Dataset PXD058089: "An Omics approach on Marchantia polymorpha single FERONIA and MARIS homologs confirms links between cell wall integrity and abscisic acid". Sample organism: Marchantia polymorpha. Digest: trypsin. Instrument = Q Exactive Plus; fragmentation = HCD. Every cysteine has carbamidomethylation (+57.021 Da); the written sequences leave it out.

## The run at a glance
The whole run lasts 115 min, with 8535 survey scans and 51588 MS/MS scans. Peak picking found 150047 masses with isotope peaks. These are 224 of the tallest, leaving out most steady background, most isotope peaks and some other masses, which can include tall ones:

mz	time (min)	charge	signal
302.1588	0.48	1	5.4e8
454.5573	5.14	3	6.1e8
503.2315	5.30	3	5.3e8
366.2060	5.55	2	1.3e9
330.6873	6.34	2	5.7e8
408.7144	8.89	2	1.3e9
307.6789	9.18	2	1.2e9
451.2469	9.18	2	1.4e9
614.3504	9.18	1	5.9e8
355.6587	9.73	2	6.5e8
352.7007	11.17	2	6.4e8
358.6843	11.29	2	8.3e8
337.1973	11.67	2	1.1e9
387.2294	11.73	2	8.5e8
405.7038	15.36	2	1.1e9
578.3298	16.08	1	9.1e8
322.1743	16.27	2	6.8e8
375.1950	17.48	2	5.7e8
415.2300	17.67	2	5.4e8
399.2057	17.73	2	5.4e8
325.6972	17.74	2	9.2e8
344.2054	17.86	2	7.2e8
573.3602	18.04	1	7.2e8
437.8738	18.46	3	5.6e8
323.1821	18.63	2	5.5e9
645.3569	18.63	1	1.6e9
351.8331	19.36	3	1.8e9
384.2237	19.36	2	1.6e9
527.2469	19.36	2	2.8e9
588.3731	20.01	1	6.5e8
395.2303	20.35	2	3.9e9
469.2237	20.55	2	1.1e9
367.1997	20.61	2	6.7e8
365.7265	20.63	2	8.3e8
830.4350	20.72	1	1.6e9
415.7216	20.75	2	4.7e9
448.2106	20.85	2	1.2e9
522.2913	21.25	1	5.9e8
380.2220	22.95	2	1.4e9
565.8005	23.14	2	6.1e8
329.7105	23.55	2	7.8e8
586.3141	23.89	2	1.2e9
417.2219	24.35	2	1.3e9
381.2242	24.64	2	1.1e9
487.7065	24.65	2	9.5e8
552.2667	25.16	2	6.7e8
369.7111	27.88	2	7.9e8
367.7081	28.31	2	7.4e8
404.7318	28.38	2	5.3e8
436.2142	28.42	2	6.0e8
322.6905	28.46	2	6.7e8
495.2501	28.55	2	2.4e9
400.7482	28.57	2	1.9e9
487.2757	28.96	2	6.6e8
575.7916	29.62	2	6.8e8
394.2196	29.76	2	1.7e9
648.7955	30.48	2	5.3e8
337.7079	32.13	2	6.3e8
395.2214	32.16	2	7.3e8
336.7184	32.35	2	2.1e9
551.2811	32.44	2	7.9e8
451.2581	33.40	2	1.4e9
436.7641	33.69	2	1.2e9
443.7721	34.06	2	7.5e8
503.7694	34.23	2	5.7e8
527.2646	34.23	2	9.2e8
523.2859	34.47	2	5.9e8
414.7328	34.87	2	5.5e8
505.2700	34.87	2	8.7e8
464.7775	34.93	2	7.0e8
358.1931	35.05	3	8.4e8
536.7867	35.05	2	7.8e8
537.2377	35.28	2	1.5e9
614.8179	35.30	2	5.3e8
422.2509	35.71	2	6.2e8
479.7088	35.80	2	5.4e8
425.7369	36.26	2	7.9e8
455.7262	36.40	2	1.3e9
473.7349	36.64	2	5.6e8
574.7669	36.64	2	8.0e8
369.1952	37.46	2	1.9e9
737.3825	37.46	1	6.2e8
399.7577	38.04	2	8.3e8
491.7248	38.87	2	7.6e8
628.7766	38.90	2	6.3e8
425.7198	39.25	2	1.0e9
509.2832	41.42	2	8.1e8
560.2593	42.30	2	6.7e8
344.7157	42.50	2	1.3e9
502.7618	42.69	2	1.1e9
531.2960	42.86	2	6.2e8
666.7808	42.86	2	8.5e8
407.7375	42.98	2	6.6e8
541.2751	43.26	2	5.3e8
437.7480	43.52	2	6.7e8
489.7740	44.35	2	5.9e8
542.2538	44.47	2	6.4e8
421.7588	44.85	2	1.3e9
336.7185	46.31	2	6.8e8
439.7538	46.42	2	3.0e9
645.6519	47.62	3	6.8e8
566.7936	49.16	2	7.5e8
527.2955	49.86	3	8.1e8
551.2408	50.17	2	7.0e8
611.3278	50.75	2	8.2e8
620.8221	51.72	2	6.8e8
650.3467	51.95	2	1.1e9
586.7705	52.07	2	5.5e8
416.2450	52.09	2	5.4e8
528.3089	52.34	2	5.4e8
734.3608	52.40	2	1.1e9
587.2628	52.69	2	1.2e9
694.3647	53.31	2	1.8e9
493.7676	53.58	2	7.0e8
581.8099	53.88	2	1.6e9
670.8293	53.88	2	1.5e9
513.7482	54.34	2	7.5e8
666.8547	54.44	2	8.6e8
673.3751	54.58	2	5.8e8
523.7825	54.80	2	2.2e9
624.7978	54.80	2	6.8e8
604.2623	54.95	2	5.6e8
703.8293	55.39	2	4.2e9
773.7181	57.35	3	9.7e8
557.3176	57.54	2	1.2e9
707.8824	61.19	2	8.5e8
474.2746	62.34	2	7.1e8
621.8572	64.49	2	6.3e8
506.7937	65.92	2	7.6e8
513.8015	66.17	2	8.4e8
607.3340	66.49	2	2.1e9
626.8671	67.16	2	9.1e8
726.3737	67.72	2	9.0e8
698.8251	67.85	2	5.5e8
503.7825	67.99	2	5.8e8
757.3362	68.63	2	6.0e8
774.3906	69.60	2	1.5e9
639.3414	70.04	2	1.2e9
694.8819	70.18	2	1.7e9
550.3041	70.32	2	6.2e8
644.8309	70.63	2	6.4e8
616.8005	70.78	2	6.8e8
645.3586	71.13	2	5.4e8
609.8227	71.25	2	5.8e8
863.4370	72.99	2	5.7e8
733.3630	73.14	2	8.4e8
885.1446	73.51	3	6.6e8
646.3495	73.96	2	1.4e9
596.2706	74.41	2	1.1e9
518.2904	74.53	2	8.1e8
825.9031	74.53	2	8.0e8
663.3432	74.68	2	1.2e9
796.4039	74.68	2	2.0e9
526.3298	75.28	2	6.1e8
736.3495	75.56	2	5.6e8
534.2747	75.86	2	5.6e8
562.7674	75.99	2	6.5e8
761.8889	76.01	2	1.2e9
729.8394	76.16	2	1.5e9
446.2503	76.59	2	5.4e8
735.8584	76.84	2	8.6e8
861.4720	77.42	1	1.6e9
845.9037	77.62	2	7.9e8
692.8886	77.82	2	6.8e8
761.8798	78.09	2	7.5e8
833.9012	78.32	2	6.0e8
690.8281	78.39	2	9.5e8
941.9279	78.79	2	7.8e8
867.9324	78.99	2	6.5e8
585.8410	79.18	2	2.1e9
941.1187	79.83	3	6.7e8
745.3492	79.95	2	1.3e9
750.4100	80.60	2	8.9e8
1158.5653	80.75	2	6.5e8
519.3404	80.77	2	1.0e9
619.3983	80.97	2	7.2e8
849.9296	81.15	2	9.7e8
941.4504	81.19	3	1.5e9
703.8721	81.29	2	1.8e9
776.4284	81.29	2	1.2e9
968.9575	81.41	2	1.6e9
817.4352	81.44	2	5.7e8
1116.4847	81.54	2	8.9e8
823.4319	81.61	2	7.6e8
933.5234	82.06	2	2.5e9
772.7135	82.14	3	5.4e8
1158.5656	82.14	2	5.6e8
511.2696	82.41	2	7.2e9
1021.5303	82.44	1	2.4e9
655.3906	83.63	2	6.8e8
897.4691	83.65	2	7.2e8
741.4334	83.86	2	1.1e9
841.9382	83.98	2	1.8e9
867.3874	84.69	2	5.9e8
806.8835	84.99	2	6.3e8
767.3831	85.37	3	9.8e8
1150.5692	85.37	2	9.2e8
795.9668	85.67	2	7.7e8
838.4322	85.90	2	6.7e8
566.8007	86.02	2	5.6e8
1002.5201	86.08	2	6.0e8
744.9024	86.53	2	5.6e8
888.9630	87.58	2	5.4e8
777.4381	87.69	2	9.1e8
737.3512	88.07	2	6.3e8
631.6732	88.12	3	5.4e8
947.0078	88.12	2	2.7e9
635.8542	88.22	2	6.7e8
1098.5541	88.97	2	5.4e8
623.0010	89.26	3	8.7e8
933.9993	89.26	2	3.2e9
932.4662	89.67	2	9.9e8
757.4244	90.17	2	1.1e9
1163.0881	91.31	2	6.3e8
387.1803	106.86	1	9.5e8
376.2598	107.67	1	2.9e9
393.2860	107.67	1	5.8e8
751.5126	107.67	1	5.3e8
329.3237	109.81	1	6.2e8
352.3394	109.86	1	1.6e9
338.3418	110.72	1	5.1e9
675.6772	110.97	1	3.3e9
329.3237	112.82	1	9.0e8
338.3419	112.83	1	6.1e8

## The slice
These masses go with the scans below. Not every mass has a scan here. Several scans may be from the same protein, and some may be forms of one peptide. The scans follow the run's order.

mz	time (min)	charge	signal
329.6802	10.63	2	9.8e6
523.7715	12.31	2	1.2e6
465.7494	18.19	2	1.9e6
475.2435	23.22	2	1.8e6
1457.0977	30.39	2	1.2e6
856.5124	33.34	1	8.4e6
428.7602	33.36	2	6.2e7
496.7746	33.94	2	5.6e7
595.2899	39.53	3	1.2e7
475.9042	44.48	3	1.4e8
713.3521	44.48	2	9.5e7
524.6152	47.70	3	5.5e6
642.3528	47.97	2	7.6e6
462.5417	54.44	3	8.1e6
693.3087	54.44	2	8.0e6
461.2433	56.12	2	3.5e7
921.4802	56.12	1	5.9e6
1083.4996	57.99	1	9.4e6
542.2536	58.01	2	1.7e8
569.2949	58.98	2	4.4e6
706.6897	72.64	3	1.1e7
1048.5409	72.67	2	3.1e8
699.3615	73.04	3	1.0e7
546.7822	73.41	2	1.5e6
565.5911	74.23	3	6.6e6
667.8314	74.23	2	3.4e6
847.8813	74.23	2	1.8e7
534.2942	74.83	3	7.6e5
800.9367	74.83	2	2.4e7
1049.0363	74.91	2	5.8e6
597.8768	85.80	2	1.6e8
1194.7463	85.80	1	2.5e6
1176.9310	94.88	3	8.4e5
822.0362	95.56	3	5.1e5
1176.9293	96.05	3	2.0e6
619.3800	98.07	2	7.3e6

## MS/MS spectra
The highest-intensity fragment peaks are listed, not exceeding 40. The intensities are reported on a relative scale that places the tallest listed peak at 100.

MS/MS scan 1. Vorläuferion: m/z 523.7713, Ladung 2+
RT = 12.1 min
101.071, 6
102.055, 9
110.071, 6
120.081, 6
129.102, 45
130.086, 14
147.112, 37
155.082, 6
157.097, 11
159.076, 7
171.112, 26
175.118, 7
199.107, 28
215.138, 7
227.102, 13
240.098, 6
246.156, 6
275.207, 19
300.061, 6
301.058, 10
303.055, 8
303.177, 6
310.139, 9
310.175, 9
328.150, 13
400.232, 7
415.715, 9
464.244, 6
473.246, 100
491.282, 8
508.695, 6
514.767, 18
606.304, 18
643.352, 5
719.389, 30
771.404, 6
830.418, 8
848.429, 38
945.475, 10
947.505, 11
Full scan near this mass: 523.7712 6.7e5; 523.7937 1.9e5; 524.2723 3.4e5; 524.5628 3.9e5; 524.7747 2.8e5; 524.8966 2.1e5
Top hit: TPELDSEKK
Match confidence: firm, 99%
Alternative assignments: none found
From: UVR domain-containing protein (AXG93_1040s1440, A0A176VF56)
Annotation: y1 = 147.112; y2 = 275.207; y4 = 491.282; y5 = 606.304; y6 = 719.389; y7 = 848.429; y8 = 945.475; y8^2+ = 473.246; b2 = 199.107; b3 = 328.150; y1-H2O = 129.102; y1-NH3 = 130.086; y7-H2O = 830.418; y7-H2O^2+ = 415.715; y8-H2O^2+ = 464.244; b3-H2O = 310.139; a2 = 171.112; precursor-H2O^2+ = 514.767; internal PE = 227.102; imm(E) = 102.055

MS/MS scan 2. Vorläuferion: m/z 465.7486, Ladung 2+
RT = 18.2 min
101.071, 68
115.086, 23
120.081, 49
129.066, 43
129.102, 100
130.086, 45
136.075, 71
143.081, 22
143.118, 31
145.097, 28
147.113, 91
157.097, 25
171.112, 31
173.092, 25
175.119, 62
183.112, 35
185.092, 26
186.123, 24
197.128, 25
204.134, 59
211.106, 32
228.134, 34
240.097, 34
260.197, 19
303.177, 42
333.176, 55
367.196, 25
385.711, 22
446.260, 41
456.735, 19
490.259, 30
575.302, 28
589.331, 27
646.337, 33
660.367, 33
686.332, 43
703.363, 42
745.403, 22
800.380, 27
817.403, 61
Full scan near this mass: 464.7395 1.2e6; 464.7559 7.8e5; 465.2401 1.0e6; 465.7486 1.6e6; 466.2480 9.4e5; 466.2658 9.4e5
Top hit: LNQEIGEK
Match confidence: firm, 98%
Alternative assignments: none found
From: UVR domain-containing protein (AXG93_1040s1440, A0A176VF56)
Annotation: y1 = 147.113; y3 = 333.176; y4 = 446.260; y5 = 575.302; y6 = 703.363; y7 = 817.403; b2 = 228.134; y1-H2O = 129.102; y1-NH3 = 130.086; y6-NH3 = 686.332; y7-NH3 = 800.380; b2-NH3 = 211.106; imm(Q) = 101.071

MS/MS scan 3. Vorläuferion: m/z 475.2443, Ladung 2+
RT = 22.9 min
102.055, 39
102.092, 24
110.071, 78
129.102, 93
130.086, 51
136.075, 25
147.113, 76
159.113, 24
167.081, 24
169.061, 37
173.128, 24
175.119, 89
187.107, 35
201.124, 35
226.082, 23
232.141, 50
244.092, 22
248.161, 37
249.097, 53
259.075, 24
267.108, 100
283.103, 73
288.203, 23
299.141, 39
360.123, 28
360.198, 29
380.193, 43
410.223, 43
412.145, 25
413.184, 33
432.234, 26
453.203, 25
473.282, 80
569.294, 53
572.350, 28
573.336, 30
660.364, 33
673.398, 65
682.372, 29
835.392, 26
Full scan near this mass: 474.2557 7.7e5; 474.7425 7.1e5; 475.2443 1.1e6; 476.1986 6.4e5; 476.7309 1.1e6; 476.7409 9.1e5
Top hit: EM[Oxidation]TVLQGR
Match confidence: firm, 99%
Alternative assignments: none found
From: UVR domain-containing protein (AXG93_1040s1440, A0A176VF56)
Annotation: y1 = 175.119; y2 = 232.141; y3 = 360.198; y4 = 473.282; y5 = 572.350; y6 = 673.398; b2-H2O = 259.075; b3-H2O = 360.123; a1 = 102.055

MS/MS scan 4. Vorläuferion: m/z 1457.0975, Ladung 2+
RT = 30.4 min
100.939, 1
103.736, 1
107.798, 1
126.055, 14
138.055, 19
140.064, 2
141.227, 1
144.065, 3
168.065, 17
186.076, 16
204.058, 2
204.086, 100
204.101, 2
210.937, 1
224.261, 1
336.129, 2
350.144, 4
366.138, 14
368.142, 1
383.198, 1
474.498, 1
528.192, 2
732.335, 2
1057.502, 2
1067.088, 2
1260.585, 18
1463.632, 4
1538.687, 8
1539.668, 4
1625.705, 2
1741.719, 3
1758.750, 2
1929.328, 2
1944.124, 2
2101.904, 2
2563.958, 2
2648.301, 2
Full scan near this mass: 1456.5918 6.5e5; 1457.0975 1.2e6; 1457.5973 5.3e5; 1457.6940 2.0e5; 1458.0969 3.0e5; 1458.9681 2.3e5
Top hit: not identified

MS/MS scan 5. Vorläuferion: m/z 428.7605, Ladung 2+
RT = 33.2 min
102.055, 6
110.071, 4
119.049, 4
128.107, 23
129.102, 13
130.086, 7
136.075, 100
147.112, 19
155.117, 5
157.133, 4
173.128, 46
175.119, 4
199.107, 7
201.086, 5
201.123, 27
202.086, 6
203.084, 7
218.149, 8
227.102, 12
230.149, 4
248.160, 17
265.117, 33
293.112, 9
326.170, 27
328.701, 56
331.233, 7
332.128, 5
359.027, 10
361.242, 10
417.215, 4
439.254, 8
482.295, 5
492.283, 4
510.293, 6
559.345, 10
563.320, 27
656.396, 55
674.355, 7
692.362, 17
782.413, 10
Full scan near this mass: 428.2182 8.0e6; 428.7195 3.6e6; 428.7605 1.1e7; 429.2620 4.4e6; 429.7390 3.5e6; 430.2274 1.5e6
Top hit: VTPEVIAK
Match confidence: good, 85%
Alternative assignments: none found
From: Fructose-bisphosphate aldolase (MARPO_0031s0128, A0A2R6X7T8)
Annotation: y1 = 147.112; y2 = 218.149; y3 = 331.233; y5 = 559.345; y6 = 656.396; y6^2+ = 328.701; b2 = 201.123; y1-H2O = 129.102; y1-NH3 = 130.086; a2 = 173.128; internal PEV = 326.170; internal PEVI = 439.254; internal PEVIA = 510.293; imm(E) = 102.055
Apparently also in the isolation window: YEAMLTK [z=2] - y2 = 248.160; b2 = 293.112; y3 = 361.242; y4 = 492.283; y5 = 563.320; y6 = 692.362

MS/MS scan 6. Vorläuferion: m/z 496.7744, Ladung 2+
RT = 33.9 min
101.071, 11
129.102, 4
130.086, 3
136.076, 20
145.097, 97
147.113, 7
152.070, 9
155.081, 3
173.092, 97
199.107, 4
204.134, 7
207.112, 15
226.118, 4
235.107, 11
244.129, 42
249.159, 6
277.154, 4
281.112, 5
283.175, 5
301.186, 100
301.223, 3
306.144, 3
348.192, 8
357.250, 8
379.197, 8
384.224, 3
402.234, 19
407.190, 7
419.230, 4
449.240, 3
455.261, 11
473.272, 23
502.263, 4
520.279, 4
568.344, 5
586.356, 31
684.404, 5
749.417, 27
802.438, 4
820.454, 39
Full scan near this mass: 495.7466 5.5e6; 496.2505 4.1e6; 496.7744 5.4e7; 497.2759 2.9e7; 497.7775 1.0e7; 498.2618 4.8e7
Top hit: TAAYIATPGK
Match confidence: firm, 99%
Alternative assignments: none found
From: Fructose-bisphosphate aldolase (MARPO_0031s0128, A0A2R6X7T8)
Annotation: y1 = 147.113; y2 = 204.134; y3 = 301.186; y4 = 402.234; y5 = 473.272; y6 = 586.356; y7 = 749.417; y8 = 820.454; b2 = 173.092; b3 = 244.129; b4 = 407.190; b5 = 520.279; y1-H2O = 129.102; y1-NH3 = 130.086; y3-H2O = 283.175; y4-H2O = 384.224; y5-H2O = 455.261; y6-H2O = 568.344; y8-H2O = 802.438; b2-H2O = 155.081; b3-H2O = 226.118; b5-H2O = 502.263; a2 = 145.097; a4 = 379.197; internal TP = 199.107; internal AY-CO = 207.112; internal AY = 235.107; internal YI-CO = 249.159; internal YI = 277.154; internal AAY = 306.144; internal AYI = 348.192; internal AAYI = 419.230; internal YIAT = 449.240; imm(Y) = 136.076

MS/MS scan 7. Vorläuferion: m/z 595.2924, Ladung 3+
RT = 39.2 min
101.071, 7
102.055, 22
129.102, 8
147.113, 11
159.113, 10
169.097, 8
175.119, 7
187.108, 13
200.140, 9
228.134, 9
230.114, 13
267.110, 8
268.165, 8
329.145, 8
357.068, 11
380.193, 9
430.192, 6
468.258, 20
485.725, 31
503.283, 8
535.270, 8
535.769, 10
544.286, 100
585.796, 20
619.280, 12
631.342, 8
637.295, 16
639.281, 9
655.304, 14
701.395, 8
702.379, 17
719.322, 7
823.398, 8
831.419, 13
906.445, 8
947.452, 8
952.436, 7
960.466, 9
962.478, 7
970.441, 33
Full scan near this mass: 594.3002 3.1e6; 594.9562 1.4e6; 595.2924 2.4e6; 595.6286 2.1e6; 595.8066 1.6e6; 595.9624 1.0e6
Top hit: EHLTSSPAEEAQEQVK as its M+1 isotope
Match confidence: good, 90%
Alternative assignments: none found
From: Enhancer of mRNA-decapping protein 4 C-terminal domain-containing protein (AXG93_4421s1190, A0A176WFF4)
Annotation: y1 = 147.113; y4 = 503.283; y5 = 631.342; y6 = 702.379; y7 = 831.419; y8 = 960.466; b2 = 267.110; b3 = 380.193; b6 = 655.304; b8 = 823.398; b9 = 952.436; y1-H2O = 129.102; b6-H2O = 637.295; a1 = 102.055; internal EAQ = 329.145; imm(Q) = 101.071

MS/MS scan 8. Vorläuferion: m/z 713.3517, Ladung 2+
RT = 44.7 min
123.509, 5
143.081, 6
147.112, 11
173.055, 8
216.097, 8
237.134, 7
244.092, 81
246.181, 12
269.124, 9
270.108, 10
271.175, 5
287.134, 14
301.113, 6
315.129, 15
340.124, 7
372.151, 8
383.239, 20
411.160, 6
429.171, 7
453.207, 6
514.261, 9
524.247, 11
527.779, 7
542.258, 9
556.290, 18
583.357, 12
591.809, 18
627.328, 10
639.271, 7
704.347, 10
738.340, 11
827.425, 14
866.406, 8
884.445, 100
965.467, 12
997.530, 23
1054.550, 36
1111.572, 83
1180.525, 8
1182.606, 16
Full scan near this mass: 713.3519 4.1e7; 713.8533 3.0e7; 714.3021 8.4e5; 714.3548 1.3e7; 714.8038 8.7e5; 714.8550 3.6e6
Top hit: GDAAGGLGDESLHVK
Match confidence: firm, 99%
Alternative assignments: none found
From: Fructose-bisphosphate aldolase (MARPO_0031s0128, A0A2R6X7T8)
Annotation: y1 = 147.112; y2 = 246.181; y3 = 383.239; y5 = 583.357; y7 = 827.425; y8 = 884.445; y9 = 997.530; y10 = 1054.550; y10^2+ = 527.779; y11 = 1111.572; y11^2+ = 556.290; y12 = 1182.606; y12^2+ = 591.809; y13^2+ = 627.328; b2 = 173.055; b3 = 244.092; b4 = 315.129; b5 = 372.151; b6 = 429.171; b7 = 542.258; b13 = 1180.525; b6-H2O = 411.160; b7-H2O = 524.247; a3 = 216.097; a4 = 287.134; a7 = 514.261; precursor-H2O^2+ = 704.347; internal AA = 143.081; internal HV = 237.134

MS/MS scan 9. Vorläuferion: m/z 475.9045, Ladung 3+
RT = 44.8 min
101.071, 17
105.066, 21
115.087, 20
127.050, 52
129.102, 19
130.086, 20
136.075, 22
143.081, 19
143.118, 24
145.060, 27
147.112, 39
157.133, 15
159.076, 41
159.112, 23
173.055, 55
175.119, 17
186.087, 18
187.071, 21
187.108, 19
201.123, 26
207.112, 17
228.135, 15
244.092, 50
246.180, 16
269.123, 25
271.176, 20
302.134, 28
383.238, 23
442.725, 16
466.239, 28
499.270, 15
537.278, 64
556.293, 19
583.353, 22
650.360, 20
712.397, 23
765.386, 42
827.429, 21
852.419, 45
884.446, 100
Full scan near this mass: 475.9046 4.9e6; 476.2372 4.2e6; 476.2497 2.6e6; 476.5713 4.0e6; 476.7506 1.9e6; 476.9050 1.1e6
Same neutral mass as scan 8, at another charge and at about the same time. Shared peaks include scan 8's b3, y1, y2, y3, y5, y7, y8 and y11^2+.
Top hit: GDAAGGLGDESLHVK
Match confidence: firm, 99%
Alternative assignments: none found
From: Fructose-bisphosphate aldolase (MARPO_0031s0128, A0A2R6X7T8)
Annotation: y1 = 147.112; y2 = 246.180; y3 = 383.238; y5 = 583.353; y6 = 712.397; y7 = 827.429; y8 = 884.446; y8^2+ = 442.725; y9^2+ = 499.270; y11^2+ = 556.293; b2 = 173.055; b3 = 244.092; y1-H2O = 129.102; y1-NH3 = 130.086; a2 = 145.060; internal AGG = 186.087; internal GGL = 228.135

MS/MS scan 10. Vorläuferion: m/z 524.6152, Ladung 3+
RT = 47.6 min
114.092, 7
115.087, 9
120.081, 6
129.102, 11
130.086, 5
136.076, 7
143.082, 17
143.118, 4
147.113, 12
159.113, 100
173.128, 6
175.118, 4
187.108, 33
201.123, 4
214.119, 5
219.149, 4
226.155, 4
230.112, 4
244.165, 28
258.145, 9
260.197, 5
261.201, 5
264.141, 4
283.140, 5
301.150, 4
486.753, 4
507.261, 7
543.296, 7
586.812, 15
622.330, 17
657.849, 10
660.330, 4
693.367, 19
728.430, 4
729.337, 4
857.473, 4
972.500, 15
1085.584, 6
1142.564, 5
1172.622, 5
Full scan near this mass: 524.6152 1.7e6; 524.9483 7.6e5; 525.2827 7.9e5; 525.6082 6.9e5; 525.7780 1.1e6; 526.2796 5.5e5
Top hit: SVAAASLDEDKLQPK
Match confidence: firm, 99%
Alternative assignments: none found
From: UVR domain-containing protein (AXG93_1040s1440, A0A176VF56)
Annotation: y1 = 147.113; y2 = 244.165; y6 = 728.430; y7 = 857.473; y8 = 972.500; y8^2+ = 486.753; y9 = 1085.584; y9^2+ = 543.296; y10 = 1172.622; y10^2+ = 586.812; y11^2+ = 622.330; y12^2+ = 657.849; y13^2+ = 693.367; b2 = 187.108; b3 = 258.145; y1-H2O = 129.102; y1-NH3 = 130.086; y2-H2O = 226.155; a2 = 159.113; internal AA-CO = 115.087; internal AA = 143.082; internal SL-CO = 173.128; internal SL = 201.123; internal AAA = 214.119; internal AAS = 230.112; internal AAAS = 301.150

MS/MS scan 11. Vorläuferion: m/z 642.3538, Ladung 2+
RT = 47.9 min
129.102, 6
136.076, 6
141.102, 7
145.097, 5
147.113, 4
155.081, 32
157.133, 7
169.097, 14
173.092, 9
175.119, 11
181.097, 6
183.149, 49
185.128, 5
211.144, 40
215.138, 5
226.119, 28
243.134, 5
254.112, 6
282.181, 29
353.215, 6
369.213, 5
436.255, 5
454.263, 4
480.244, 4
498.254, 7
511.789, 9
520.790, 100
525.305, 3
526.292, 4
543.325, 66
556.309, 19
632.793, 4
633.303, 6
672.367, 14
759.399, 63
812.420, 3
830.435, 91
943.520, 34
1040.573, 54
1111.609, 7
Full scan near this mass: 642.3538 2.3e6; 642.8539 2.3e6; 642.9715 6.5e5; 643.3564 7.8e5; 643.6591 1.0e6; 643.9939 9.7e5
Top hit: ATAPLASEPGTIR
Match confidence: firm, 99%
Alternative assignments: none found
From: Nucleoside diphosphate kinase (Mp_1g11230, A0AAF6ANY3)
Annotation: y1 = 175.119; y5 = 543.325; y6 = 672.367; y7 = 759.399; y8 = 830.435; y9 = 943.520; y10 = 1040.573; y10^2+ = 520.790; y11 = 1111.609; y11^2+ = 556.309; b2 = 173.092; b5 = 454.263; b6 = 525.305; y8-H2O = 812.420; y10-H2O^2+ = 511.789; b2-H2O = 155.081; b3-H2O = 226.119; b5-H2O = 436.255; a2 = 145.097; internal AP-CO = 141.102; internal LA-CO = 157.133; internal AP = 169.097; internal PL-CO = 183.149; internal LA = 185.128; internal PL = 211.144; internal TI = 215.138; internal APL = 282.181; internal APLA = 353.215; internal PLAS = 369.213; internal PLASE = 498.254

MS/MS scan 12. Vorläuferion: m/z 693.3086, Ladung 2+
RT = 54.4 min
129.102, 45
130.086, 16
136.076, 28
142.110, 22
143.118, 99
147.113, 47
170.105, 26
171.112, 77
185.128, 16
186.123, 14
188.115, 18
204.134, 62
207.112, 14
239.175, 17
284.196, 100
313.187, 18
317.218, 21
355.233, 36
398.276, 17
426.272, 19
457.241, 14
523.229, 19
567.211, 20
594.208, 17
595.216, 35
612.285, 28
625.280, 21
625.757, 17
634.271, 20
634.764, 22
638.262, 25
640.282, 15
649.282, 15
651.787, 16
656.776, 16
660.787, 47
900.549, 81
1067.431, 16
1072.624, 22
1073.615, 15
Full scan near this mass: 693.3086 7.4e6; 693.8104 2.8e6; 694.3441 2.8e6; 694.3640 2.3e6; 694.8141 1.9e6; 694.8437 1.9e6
Top hit: GILAADESTGTIGK with an iron(III) ion in place of three protons (+52.911 Da) (unlocalised)
Match confidence: good, 90%
Alternative assignments: none found
From: Fructose-bisphosphate aldolase (MARPO_0031s0128, A0A2R6X7T8)
Annotation: y1 = 147.113; y2 = 204.134; y3 = 317.218; b2 = 171.112; b3 = 284.196; b4 = 355.233; b5 = 426.272; b6 = 594.208; y1-H2O = 129.102; y1-NH3 = 130.086; y2-H2O = 186.123; a2 = 143.118; a5 = 398.276; internal LA = 185.128

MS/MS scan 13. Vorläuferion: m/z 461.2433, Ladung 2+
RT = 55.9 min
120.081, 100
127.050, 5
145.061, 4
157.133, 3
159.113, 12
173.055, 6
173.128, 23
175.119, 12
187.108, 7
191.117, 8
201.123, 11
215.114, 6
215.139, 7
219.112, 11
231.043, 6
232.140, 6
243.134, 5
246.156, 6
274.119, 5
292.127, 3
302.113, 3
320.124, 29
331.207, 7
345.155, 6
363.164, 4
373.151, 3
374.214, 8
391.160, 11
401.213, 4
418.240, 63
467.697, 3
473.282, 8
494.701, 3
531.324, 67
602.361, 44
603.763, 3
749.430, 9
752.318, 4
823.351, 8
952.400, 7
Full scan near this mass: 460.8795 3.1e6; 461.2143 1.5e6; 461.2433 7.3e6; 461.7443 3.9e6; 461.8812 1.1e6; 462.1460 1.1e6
Top hit: GDFAISVGR
Match confidence: firm, 98%
Alternative assignments: none found
From: Nucleoside diphosphate kinase (Mp_1g11230, A0AAF6ANY3)
Annotation: y1 = 175.119; y2 = 232.140; y3 = 331.207; y4 = 418.240; y5 = 531.324; y6 = 602.361; y7 = 749.430; b2 = 173.055; b3 = 320.124; b4 = 391.160; y2-NH3 = 215.114; y4-NH3 = 401.213; b3-H2O = 302.113; b4-H2O = 373.151; a2 = 145.061; a3 = 292.127; a4 = 363.164; internal SV-CO = 159.113; internal IS-CO = 173.128; internal SV = 187.108; internal FA-CO = 191.117; internal IS = 201.123; internal FA = 219.112; imm(F) = 120.081

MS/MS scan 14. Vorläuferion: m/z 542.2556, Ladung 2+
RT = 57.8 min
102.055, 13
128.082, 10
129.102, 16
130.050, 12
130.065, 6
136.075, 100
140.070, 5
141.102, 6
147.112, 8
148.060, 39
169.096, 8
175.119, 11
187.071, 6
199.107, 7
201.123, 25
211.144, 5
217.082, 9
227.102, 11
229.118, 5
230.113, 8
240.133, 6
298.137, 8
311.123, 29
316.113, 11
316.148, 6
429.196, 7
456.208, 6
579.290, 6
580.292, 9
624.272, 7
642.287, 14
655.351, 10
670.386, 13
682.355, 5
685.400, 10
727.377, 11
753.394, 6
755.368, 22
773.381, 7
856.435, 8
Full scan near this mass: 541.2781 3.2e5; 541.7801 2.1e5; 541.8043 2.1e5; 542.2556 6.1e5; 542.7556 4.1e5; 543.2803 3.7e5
Top hit: ETDKWLYE
Match confidence: good, 90%
Alternative assignments: none found
From: Nucleoside diphosphate kinase (Mp_1g11230, A0AAF6ANY3)
Annotation: y1 = 148.060; y2 = 311.123; b6 = 773.381; y1-H2O = 130.050; b4-H2O = 456.208; b5-H2O = 642.287; b6-H2O = 755.368; a1 = 102.055; internal TD = 217.082; imm(Y) = 136.075

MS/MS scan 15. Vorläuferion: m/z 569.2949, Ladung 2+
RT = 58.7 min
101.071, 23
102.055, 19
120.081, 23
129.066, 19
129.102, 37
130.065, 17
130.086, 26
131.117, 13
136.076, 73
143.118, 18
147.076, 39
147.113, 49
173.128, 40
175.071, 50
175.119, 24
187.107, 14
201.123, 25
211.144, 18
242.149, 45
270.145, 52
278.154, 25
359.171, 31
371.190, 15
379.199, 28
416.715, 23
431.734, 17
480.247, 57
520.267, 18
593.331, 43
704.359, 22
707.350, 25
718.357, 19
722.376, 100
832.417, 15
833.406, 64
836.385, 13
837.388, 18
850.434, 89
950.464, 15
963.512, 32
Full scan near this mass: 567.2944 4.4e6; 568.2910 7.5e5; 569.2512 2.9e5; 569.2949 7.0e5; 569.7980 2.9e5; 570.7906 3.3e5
Top hit: SSLQELTTMK
Match confidence: firm, 99%
Alternative assignments: none found
From: UVR domain-containing protein (AXG93_1040s1440, A0A176VF56)
Annotation: y1 = 147.113; y2 = 278.154; y3 = 379.199; y4 = 480.247; y5 = 593.331; y6 = 722.376; y7 = 850.434; y8 = 963.512; b2 = 175.071; y1-H2O = 129.102; y1-NH3 = 130.086; y6-H2O = 704.359; y7-H2O = 832.417; y7-NH3 = 833.406; y7-H2O^2+ = 416.715; b3-H2O = 270.145; a2 = 147.076; internal SL-CO = 173.128; internal SL = 201.123; internal LQ = 242.149; internal LQE = 371.190; imm(Q) = 101.071; imm(E) = 102.055

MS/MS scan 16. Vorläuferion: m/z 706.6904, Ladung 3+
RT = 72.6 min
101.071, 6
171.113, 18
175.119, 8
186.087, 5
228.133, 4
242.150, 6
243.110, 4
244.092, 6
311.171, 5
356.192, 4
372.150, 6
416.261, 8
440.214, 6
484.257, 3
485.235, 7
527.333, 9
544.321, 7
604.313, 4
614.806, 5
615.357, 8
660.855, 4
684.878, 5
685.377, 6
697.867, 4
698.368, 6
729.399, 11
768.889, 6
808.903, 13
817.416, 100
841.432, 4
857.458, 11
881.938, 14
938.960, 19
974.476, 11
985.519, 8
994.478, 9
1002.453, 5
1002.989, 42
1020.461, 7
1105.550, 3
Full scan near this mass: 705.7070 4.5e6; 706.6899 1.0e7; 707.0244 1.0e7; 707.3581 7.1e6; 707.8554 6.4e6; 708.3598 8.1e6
Top hit: no peptide assigned

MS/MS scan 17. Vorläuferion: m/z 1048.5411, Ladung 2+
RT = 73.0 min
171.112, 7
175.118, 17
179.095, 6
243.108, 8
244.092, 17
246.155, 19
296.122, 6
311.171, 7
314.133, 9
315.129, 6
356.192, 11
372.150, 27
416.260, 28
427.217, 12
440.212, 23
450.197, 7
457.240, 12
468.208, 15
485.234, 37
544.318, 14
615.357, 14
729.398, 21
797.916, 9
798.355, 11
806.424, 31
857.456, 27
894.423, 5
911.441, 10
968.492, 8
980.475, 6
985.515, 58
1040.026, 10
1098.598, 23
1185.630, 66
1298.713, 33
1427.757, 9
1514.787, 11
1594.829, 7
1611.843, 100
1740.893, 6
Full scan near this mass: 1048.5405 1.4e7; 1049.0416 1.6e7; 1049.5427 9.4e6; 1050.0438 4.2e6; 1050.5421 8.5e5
Top hit: IGANEPSELSIQQNAQGLAR
Match confidence: firm, 99%
Alternative assignments: none found
From: Fructose-bisphosphate aldolase (MARPO_0031s0128, A0A2R6X7T8)
Annotation: y1 = 175.118; y2 = 246.155; y4 = 416.260; y5 = 544.318; y6 = 615.357; y7 = 729.398; y8 = 857.456; y9 = 985.515; y10 = 1098.598; y11 = 1185.630; y12 = 1298.713; y13 = 1427.757; y14 = 1514.787; y15 = 1611.843; y15^2+ = 806.424; y16 = 1740.893; b2 = 171.112; b4 = 356.192; b5 = 485.234; b8 = 798.355; b9 = 911.441; y9-NH3 = 968.492; y15-NH3^2+ = 797.916; b5-NH3 = 468.208; b9-NH3 = 894.423; a5 = 457.240; precursor-NH3^2+ = 1040.026; internal QN = 243.108; internal NE = 244.092; internal EPS-H2O = 296.122; internal EPS = 314.133; internal ANE = 315.129; internal GANE = 372.150; internal PSEL = 427.217

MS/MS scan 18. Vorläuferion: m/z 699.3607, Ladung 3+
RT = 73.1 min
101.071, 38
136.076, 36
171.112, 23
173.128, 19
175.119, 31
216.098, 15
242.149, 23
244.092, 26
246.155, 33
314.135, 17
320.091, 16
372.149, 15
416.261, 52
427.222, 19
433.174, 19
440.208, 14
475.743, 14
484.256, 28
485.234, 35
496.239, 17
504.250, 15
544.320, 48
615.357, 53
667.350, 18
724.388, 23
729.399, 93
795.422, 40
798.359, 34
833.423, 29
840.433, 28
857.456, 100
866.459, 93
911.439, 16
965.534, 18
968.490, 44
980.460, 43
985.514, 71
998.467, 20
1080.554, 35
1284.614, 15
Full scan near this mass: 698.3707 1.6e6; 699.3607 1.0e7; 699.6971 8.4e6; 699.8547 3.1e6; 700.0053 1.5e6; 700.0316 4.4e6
Same neutral mass as scan 17, in a different charge state and at about the same time. Recurring here: that scan's y1, y2, y4, y5, y6, y7, y8 and y9.
Top hit: IGANEPSELSIQQNAQGLAR
Match confidence: firm, 99%
Alternative assignments: none found
From: Fructose-bisphosphate aldolase (MARPO_0031s0128, A0A2R6X7T8)
Annotation: y1 = 175.119; y2 = 246.155; y4 = 416.261; y5 = 544.320; y6 = 615.357; y7 = 729.399; y8 = 857.456; y9 = 985.514; b2 = 171.112; b3 = 242.149; b5 = 485.234; b8 = 798.359; b9 = 911.439; y8-NH3 = 840.433; y9-NH3 = 968.490; b10-H2O = 980.460; internal NE-CO = 216.098; internal NE = 244.092; internal EPS = 314.135; internal GANE = 372.149; imm(Q) = 101.071

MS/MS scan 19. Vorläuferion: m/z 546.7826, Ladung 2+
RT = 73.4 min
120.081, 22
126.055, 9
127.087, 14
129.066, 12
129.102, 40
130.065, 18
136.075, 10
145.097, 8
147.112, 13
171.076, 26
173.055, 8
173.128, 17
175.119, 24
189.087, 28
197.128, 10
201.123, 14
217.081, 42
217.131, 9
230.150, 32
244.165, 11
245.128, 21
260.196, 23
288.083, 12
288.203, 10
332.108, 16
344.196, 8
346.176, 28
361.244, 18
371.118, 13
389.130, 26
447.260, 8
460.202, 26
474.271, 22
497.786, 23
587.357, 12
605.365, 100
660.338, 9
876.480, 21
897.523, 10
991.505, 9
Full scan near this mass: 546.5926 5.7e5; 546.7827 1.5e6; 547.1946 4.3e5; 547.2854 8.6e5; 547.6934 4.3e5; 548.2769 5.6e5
Top hit: TDDGVPFTKL
Match confidence: firm, 99%
Alternative assignments: none found
From: Fructose-bisphosphate aldolase (MARPO_0031s0128, A0A2R6X7T8)
Annotation: y2 = 260.196; y3 = 361.244; y5 = 605.365; y8 = 876.480; y9 = 991.505; b2 = 217.081; b3 = 332.108; b4 = 389.130; y5-H2O = 587.357; b4-H2O = 371.118; a2 = 189.087; internal DG = 173.055; internal VP = 197.128; internal PF-CO = 217.131; internal TK = 230.150; internal PF = 245.128; internal DDG = 288.083; internal VPF = 344.196; internal PFT = 346.176; internal PFTK = 474.271; imm(F) = 120.081

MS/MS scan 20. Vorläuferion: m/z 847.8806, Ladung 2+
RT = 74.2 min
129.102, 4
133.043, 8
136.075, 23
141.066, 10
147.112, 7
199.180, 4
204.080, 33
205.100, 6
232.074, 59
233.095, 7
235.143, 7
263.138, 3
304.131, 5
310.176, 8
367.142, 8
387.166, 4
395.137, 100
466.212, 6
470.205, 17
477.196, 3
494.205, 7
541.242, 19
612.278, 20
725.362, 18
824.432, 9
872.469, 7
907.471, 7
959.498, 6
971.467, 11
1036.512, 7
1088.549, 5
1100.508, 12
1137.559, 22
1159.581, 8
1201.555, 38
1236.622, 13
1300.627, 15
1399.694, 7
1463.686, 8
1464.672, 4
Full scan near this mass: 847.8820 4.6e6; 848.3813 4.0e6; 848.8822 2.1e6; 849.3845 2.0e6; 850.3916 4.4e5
Top hit: CAYVTEM[Oxidation]VLAACYK
Match confidence: firm, 99%
Alternative assignments: none found
From: Fructose-bisphosphate aldolase (MARPO_0031s0128, A0A2R6X7T8)
Annotation: y1 = 147.112; y2 = 310.176; y3 = 470.205; y4 = 541.242; y5 = 612.278; y6 = 725.362; y7 = 824.432; y8 = 971.467; y9 = 1100.508; y10 = 1201.555; y11 = 1300.627; y12 = 1463.686; b2 = 232.074; b3 = 395.137; b4 = 494.205; y1-H2O = 129.102; y8-CH4SO = 907.471; y9-CH4SO = 1036.512; y10-CH4SO = 1137.559; y11-CH4SO = 1236.622; y12-CH4SO = 1399.694; a1 = 133.043; a2 = 204.080; a3 = 367.142; a4 = 466.212; internal YV-CO = 235.143; internal YV = 263.138; internal VTEM[Oxidation] = 477.196; imm(Y) = 136.075

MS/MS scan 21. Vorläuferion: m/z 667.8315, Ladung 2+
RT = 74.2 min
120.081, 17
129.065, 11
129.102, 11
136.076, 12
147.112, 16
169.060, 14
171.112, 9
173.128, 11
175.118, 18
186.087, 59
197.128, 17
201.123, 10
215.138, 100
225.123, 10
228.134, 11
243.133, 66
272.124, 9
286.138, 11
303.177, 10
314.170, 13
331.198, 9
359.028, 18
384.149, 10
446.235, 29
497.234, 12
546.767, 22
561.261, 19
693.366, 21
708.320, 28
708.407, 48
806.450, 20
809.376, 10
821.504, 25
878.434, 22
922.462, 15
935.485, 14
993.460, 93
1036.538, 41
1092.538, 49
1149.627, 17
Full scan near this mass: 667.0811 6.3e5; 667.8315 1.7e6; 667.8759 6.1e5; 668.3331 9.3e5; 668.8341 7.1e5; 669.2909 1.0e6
Top hit: EIVN[Deamidated]GIFDSSPR
Match confidence: firm, 99%
Alternative assignments: none found
From: UVR domain-containing protein (AXG93_1040s1440, A0A176VF56)
Annotation: y1 = 175.118; y4 = 446.235; y5 = 561.261; y8 = 878.434; y9 = 993.460; y9^2+ = 497.234; y10 = 1092.538; y10^2+ = 546.767; b2 = 243.133; b2-H2O = 225.123; a2 = 215.138; internal GI = 171.112; internal VN[Deamidated]G = 272.124; internal N[Deamidated]GI = 286.138; imm(F) = 120.081

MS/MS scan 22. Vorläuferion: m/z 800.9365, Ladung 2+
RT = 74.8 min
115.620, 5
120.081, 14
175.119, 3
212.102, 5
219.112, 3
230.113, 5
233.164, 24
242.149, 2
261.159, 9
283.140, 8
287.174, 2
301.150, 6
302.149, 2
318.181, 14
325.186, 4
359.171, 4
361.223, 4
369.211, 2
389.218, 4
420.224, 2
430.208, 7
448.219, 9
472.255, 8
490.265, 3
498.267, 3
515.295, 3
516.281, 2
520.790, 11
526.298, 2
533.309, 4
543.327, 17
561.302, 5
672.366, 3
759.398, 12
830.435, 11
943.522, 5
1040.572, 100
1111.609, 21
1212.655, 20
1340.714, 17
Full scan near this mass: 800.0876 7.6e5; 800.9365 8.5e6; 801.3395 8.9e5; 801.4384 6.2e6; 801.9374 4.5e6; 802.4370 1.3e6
Compared with scan 11, the neutral mass is about 317.17 Da heavier. The peaks in common include scan 11's y5, y6, y7, y8, y9, y10, y10^2+ and y11. Shifted by that mass: that scan's b2 to 490.265 (b5 here).
Top hit: FIGATAPLASEPGTIR
Match confidence: firm, 99%
Alternative assignments: none found
From: Nucleoside diphosphate kinase (Mp_1g11230, A0AAF6ANY3)
Annotation: y1 = 175.119; y5 = 543.327; y6 = 672.366; y7 = 759.398; y8 = 830.435; y9 = 943.522; y10 = 1040.572; y10^2+ = 520.790; y11 = 1111.609; y12 = 1212.655; y14 = 1340.714; b2 = 261.159; b3 = 318.181; b4 = 389.218; b5 = 490.265; b6 = 561.302; y5-NH3 = 526.298; a2 = 233.164; a4 = 361.223; a6 = 533.309; internal GAT-H2O = 212.102; internal GAT = 230.113; internal IGA = 242.149; internal GATA = 301.150; internal PLAS = 369.211; imm(F) = 120.081

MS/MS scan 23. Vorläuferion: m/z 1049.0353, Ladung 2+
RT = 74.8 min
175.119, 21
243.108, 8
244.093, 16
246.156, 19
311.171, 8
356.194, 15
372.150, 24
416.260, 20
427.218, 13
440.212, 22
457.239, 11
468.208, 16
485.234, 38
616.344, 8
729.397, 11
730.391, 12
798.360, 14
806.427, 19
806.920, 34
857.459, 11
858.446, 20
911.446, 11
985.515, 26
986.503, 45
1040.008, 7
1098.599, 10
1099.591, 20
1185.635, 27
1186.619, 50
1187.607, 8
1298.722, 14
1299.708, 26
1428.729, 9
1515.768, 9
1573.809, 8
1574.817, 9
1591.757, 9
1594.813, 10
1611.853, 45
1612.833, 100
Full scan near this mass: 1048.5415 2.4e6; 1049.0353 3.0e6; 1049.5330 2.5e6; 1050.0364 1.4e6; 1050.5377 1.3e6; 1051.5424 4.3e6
Against scan 17, the neutral mass is about 0.99 Da heavier. Shared peaks include scan 17's b4, b5, b8, b9, y1, y2 and y4. Shifted by that mass: that scan's y6 to 616.344, y7 to 730.391, y8 to 858.446, y9 to 986.503, y10 to 1099.591.
Top hit: IGANEPSELSIQQNAQ[Deamidated]GLAR
Match confidence: good, 85%
Alternative assignments: IGANEPSELSIQQN[Deamidated]AQGLAR - speculative, 5%; IGANEPSELSIQQ[Deamidated]NAQGLAR - speculative, 5%
From: Fructose-bisphosphate aldolase (MARPO_0031s0128, A0A2R6X7T8)
Annotation, assuming the first: y1 = 175.119; y2 = 246.156; y4 = 416.260; y6 = 616.344; y7 = 730.391; y8 = 858.446; y9 = 986.503; y10 = 1099.591; y11 = 1186.619; y12 = 1299.708; y13 = 1428.729; y14 = 1515.768; y15 = 1612.833; y15^2+ = 806.920; b4 = 356.194; b5 = 485.234; b8 = 798.360; b9 = 911.446; y15-H2O = 1594.813; b5-NH3 = 468.208; a5 = 457.239; precursor-H2O^2+ = 1040.008; internal QN = 243.108; internal NE = 244.093; internal GANE = 372.150; internal PSEL = 427.218

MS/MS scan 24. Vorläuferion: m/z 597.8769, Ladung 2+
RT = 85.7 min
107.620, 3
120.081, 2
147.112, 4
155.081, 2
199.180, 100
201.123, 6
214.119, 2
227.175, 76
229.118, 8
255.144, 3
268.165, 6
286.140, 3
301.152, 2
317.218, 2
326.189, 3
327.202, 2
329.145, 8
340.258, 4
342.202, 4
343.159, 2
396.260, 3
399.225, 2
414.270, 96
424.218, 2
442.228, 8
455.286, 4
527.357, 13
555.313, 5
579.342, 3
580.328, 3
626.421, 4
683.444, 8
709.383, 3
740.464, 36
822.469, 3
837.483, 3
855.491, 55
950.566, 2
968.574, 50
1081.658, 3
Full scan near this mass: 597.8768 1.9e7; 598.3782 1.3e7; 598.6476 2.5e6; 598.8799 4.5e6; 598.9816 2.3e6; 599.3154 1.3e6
Top hit: LLLDGGVIPGIK
Match confidence: firm, 99%
Alternative assignments: none found
From: Fructose-bisphosphate aldolase (MARPO_0031s0128, A0A2R6X7T8)
Annotation: y1 = 147.112; y3 = 317.218; y4 = 414.270; y5 = 527.357; y6 = 626.421; y7 = 683.444; y8 = 740.464; y9 = 855.491; y10 = 968.574; y11 = 1081.658; b2 = 227.175; b3 = 340.258; b4 = 455.286; y4-H2O = 396.260; y9-H2O = 837.483; y10-H2O = 950.566; a2 = 199.180; internal PG = 155.081; internal LD-CO = 201.123; internal GGV = 214.119; internal LD = 229.118; internal IPG = 268.165; internal LDG = 286.140; internal GGVI = 327.202; internal DGGV = 329.145; internal LLD = 342.202; internal LDGG = 343.159; internal LLDG = 399.225

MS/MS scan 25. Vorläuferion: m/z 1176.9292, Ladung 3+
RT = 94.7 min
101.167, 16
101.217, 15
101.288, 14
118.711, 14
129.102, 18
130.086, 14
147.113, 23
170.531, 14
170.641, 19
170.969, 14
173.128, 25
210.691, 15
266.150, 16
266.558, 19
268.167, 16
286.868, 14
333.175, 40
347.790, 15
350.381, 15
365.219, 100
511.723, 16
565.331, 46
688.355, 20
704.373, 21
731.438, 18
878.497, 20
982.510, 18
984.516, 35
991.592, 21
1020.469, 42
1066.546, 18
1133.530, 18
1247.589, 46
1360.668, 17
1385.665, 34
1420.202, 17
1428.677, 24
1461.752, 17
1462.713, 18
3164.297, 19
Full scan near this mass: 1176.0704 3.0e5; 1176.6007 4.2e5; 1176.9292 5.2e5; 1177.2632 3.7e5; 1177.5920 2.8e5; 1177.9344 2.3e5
Top hit: TVPPAVPGIVFLSGGQSEEEATLNLNAM[Oxidation]NQLDAK as its M+2 isotope
Match confidence: tentative, 55%
Alternative assignments: none found
From: Fructose-bisphosphate aldolase (MARPO_0031s0128, A0A2R6X7T8), if the peptide is right
Annotation: y1 = 147.113; y3 = 333.175; y6 = 688.355; y9 = 1020.469; y11 = 1247.589; y12 = 1360.668; y13 = 1461.752; b6 = 565.331; y1-H2O = 129.102; y1-NH3 = 130.086; a2 = 173.128; internal PPA = 266.150

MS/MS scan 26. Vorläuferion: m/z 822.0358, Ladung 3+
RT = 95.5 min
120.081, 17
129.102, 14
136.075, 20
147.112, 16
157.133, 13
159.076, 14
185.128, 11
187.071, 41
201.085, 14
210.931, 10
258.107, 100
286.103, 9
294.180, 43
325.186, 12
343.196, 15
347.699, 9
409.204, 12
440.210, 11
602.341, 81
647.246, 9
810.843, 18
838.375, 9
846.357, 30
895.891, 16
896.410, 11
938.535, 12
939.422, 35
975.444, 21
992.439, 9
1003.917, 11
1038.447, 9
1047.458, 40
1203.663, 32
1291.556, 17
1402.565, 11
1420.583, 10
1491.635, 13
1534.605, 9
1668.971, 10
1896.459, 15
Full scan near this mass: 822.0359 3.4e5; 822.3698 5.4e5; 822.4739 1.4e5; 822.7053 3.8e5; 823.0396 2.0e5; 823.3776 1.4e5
Top hit: ADALSESVAEAENAMHQATEDFK
Match confidence: firm, 99%
Alternative assignments: none found
From: UVR domain-containing protein (AXG93_1040s1440, A0A176VF56)
Annotation: y1 = 147.112; y2 = 294.180; y3 = 409.204; y7 = 838.375; y8 = 975.444; y11 = 1291.556; y12 = 1420.583; y13 = 1491.635; y14^2+ = 810.843; y15^2+ = 846.357; y16^2+ = 895.891; y17^2+ = 939.422; y18^2+ = 1003.917; y19^2+ = 1047.458; b2 = 187.071; b3 = 258.107; y1-H2O = 129.102; y12-H2O = 1402.565; y19-H2O^2+ = 1038.447; b5-H2O = 440.210; a2 = 159.076; internal AL-CO = 157.133; internal AL = 185.128; internal AE = 201.085; imm(F) = 120.081

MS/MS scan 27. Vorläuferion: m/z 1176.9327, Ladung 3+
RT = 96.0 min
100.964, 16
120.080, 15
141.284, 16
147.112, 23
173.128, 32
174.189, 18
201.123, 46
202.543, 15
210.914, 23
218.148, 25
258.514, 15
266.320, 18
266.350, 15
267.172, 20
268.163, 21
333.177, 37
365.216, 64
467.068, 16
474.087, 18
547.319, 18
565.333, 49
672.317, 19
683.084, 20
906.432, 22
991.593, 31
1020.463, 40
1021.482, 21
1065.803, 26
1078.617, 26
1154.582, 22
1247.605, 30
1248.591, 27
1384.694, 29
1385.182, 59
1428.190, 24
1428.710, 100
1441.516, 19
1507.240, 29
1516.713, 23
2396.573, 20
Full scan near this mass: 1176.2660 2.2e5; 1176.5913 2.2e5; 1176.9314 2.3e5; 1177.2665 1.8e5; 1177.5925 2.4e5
Top hit: TVPPAVPGIVFLSGGQSEEEATLNLNAM[Oxidation]NQLDAK as its M+2 isotope
Match confidence: good, 90%
Alternative assignments: none found
From: Fructose-bisphosphate aldolase (MARPO_0031s0128, A0A2R6X7T8)
Annotation: y1 = 147.112; y2 = 218.148; y3 = 333.177; y8 = 906.432; y9 = 1020.463; y11 = 1247.605; b2 = 201.123; b6 = 565.333; b11 = 1078.617; b6-H2O = 547.319; a2 = 173.128; internal PAV = 268.163; internal VPPA = 365.216; imm(F) = 120.080

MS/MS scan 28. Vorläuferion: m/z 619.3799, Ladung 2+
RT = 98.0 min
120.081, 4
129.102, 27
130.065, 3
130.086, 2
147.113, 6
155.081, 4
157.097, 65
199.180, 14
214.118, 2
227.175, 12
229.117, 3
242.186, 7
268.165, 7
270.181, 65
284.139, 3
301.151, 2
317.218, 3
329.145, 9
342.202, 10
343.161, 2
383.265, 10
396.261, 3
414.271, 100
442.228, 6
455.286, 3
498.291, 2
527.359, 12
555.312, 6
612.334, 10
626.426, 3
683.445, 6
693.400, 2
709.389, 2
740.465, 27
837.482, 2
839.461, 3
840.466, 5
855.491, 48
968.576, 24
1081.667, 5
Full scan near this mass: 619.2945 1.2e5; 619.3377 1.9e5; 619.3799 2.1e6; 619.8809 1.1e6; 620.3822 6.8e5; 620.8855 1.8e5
Relative to scan 24, this peptide measures about 43.01 Da heavier. The peaks in common include that scan's y4, y5, y6, y7, y8, y9, y10 and y11. Moved by the same mass: that scan's b2 to 270.181, b3 to 383.265, b4 to 498.291.
Top hit: [Carbamyl]-LLLDGGVIPGIK
Match confidence: good, 90%
Alternative assignments: none found
From: Fructose-bisphosphate aldolase (MARPO_0031s0128, A0A2R6X7T8)
Annotation: y1 = 147.113; y3 = 317.218; y4 = 414.271; y5 = 527.359; y6 = 626.426; y7 = 683.445; y8 = 740.465; y9 = 855.491; y10 = 968.576; y11 = 1081.667; b1 = 157.097; b2 = 270.181; b3 = 383.265; b4 = 498.291; b5 = 555.312; b6 = 612.334; y1-NH3 = 130.086; y4-H2O = 396.261; y9-H2O = 837.482; a1 = 129.102; a2 = 242.186; internal PG = 155.081; internal LL-CO = 199.180; internal GGV = 214.118; internal LL = 227.175; internal LD = 229.117; internal IPG = 268.165; internal DGGV = 329.145; internal LLD = 342.202; internal LDGG = 343.161

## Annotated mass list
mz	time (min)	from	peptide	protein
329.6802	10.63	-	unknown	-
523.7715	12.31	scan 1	TPELDSEKK	UVR domain-containing protein (A0A176VF56)
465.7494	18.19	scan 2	LNQEIGEK	UVR domain-containing protein (A0A176VF56)
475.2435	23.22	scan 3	EM[Oxidation]TVLQGR	UVR domain-containing protein (A0A176VF56)
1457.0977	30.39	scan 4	unknown	-
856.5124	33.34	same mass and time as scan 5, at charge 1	VTPEVIAK	Fructose-bisphosphate aldolase (A0A2R6X7T8)
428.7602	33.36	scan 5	VTPEVIAK	Fructose-bisphosphate aldolase (A0A2R6X7T8)
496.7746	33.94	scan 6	TAAYIATPGK	Fructose-bisphosphate aldolase (A0A2R6X7T8)
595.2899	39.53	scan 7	EHLTSSPAEEAQEQVK as its M+1 isotope	Enhancer of mRNA-decapping protein 4 C-terminal domain-containing protein (A0A176WFF4)
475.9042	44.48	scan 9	GDAAGGLGDESLHVK	Fructose-bisphosphate aldolase (A0A2R6X7T8)
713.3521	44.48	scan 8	GDAAGGLGDESLHVK	Fructose-bisphosphate aldolase (A0A2R6X7T8)
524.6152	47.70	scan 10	SVAAASLDEDKLQPK	UVR domain-containing protein (A0A176VF56)
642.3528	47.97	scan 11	ATAPLASEPGTIR	Nucleoside diphosphate kinase (A0AAF6ANY3)
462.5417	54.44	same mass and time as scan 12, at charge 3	GILAADESTGTIGK, carrying an iron(III) ion in place of three protons (+52.911 Da) at an undetermined site	Fructose-bisphosphate aldolase (A0A2R6X7T8)
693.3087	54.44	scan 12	GILAADESTGTIGK, carrying an iron(III) ion in place of three protons (+52.911 Da) at an undetermined site	Fructose-bisphosphate aldolase (A0A2R6X7T8)
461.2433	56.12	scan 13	GDFAISVGR	Nucleoside diphosphate kinase (A0AAF6ANY3)
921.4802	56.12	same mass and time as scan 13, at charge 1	GDFAISVGR	Nucleoside diphosphate kinase (A0AAF6ANY3)
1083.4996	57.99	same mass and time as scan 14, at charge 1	ETDKWLYE	Nucleoside diphosphate kinase (A0AAF6ANY3)
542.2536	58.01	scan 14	ETDKWLYE	Nucleoside diphosphate kinase (A0AAF6ANY3)
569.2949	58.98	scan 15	SSLQELTTMK	UVR domain-containing protein (A0A176VF56)
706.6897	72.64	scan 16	unknown	-
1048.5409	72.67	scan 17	IGANEPSELSIQQNAQGLAR	Fructose-bisphosphate aldolase (A0A2R6X7T8)
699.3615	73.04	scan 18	IGANEPSELSIQQNAQGLAR	Fructose-bisphosphate aldolase (A0A2R6X7T8)
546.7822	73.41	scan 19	TDDGVPFTKL	Fructose-bisphosphate aldolase (A0A2R6X7T8)
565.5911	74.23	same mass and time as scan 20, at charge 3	CAYVTEM[Oxidation]VLAACYK	Fructose-bisphosphate aldolase (A0A2R6X7T8)
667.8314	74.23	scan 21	EIVN[Deamidated]GIFDSSPR	UVR domain-containing protein (A0A176VF56)
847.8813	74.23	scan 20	CAYVTEM[Oxidation]VLAACYK	Fructose-bisphosphate aldolase (A0A2R6X7T8)
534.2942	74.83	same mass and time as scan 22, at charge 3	FIGATAPLASEPGTIR	Nucleoside diphosphate kinase (A0AAF6ANY3)
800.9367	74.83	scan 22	FIGATAPLASEPGTIR	Nucleoside diphosphate kinase (A0AAF6ANY3)
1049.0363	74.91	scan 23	IGANEPSELSIQQNAQ[Deamidated]GLAR (site uncertain)	Fructose-bisphosphate aldolase (A0A2R6X7T8)
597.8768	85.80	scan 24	LLLDGGVIPGIK	Fructose-bisphosphate aldolase (A0A2R6X7T8)
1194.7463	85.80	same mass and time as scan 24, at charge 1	LLLDGGVIPGIK	Fructose-bisphosphate aldolase (A0A2R6X7T8)
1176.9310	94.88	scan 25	TVPPAVPGIVFLSGGQSEEEATLNLNAM[Oxidation]NQLDAK as its M+2 isotope (uncertain)	Fructose-bisphosphate aldolase (A0A2R6X7T8), if the peptide is right
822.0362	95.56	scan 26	ADALSESVAEAENAMHQATEDFK	UVR domain-containing protein (A0A176VF56)
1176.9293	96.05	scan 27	TVPPAVPGIVFLSGGQSEEEATLNLNAM[Oxidation]NQLDAK as its M+2 isotope	Fructose-bisphosphate aldolase (A0A2R6X7T8)
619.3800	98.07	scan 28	[Carbamyl]-LLLDGGVIPGIK	Fructose-bisphosphate aldolase (A0A2R6X7T8)

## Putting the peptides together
- Scans 1, 2, 3, 10, 15, 21 and 26: 7 peptides of UVR domain-containing protein (AXG93_1040s1440, A0A176VF56). These scans cover residues 263-274, 342-356, 482-489, 537-559, 821-830, 833-840 and 851-859 of its 1033 residues.
- Scans 5, 6, 8, 9, 12, 17, 18, 19, 20, 23, 24, 27 and 28: 9 peptides of Fructose-bisphosphate aldolase (MARPO_0031s0128, A0A2R6X7T8). These scans cover residues 15-38, 83-103, 149-168, 197-210, 238-245, 254-287 and 339-353 of its 357 residues. Scan 25 may belong here too.
- Scans 11, 13, 14 and 22: 4 peptides of Nucleoside diphosphate kinase (Mp_1g11230, A0AAF6ANY3). These scans cover residues 170-194 and 225-232 of its 232 residues.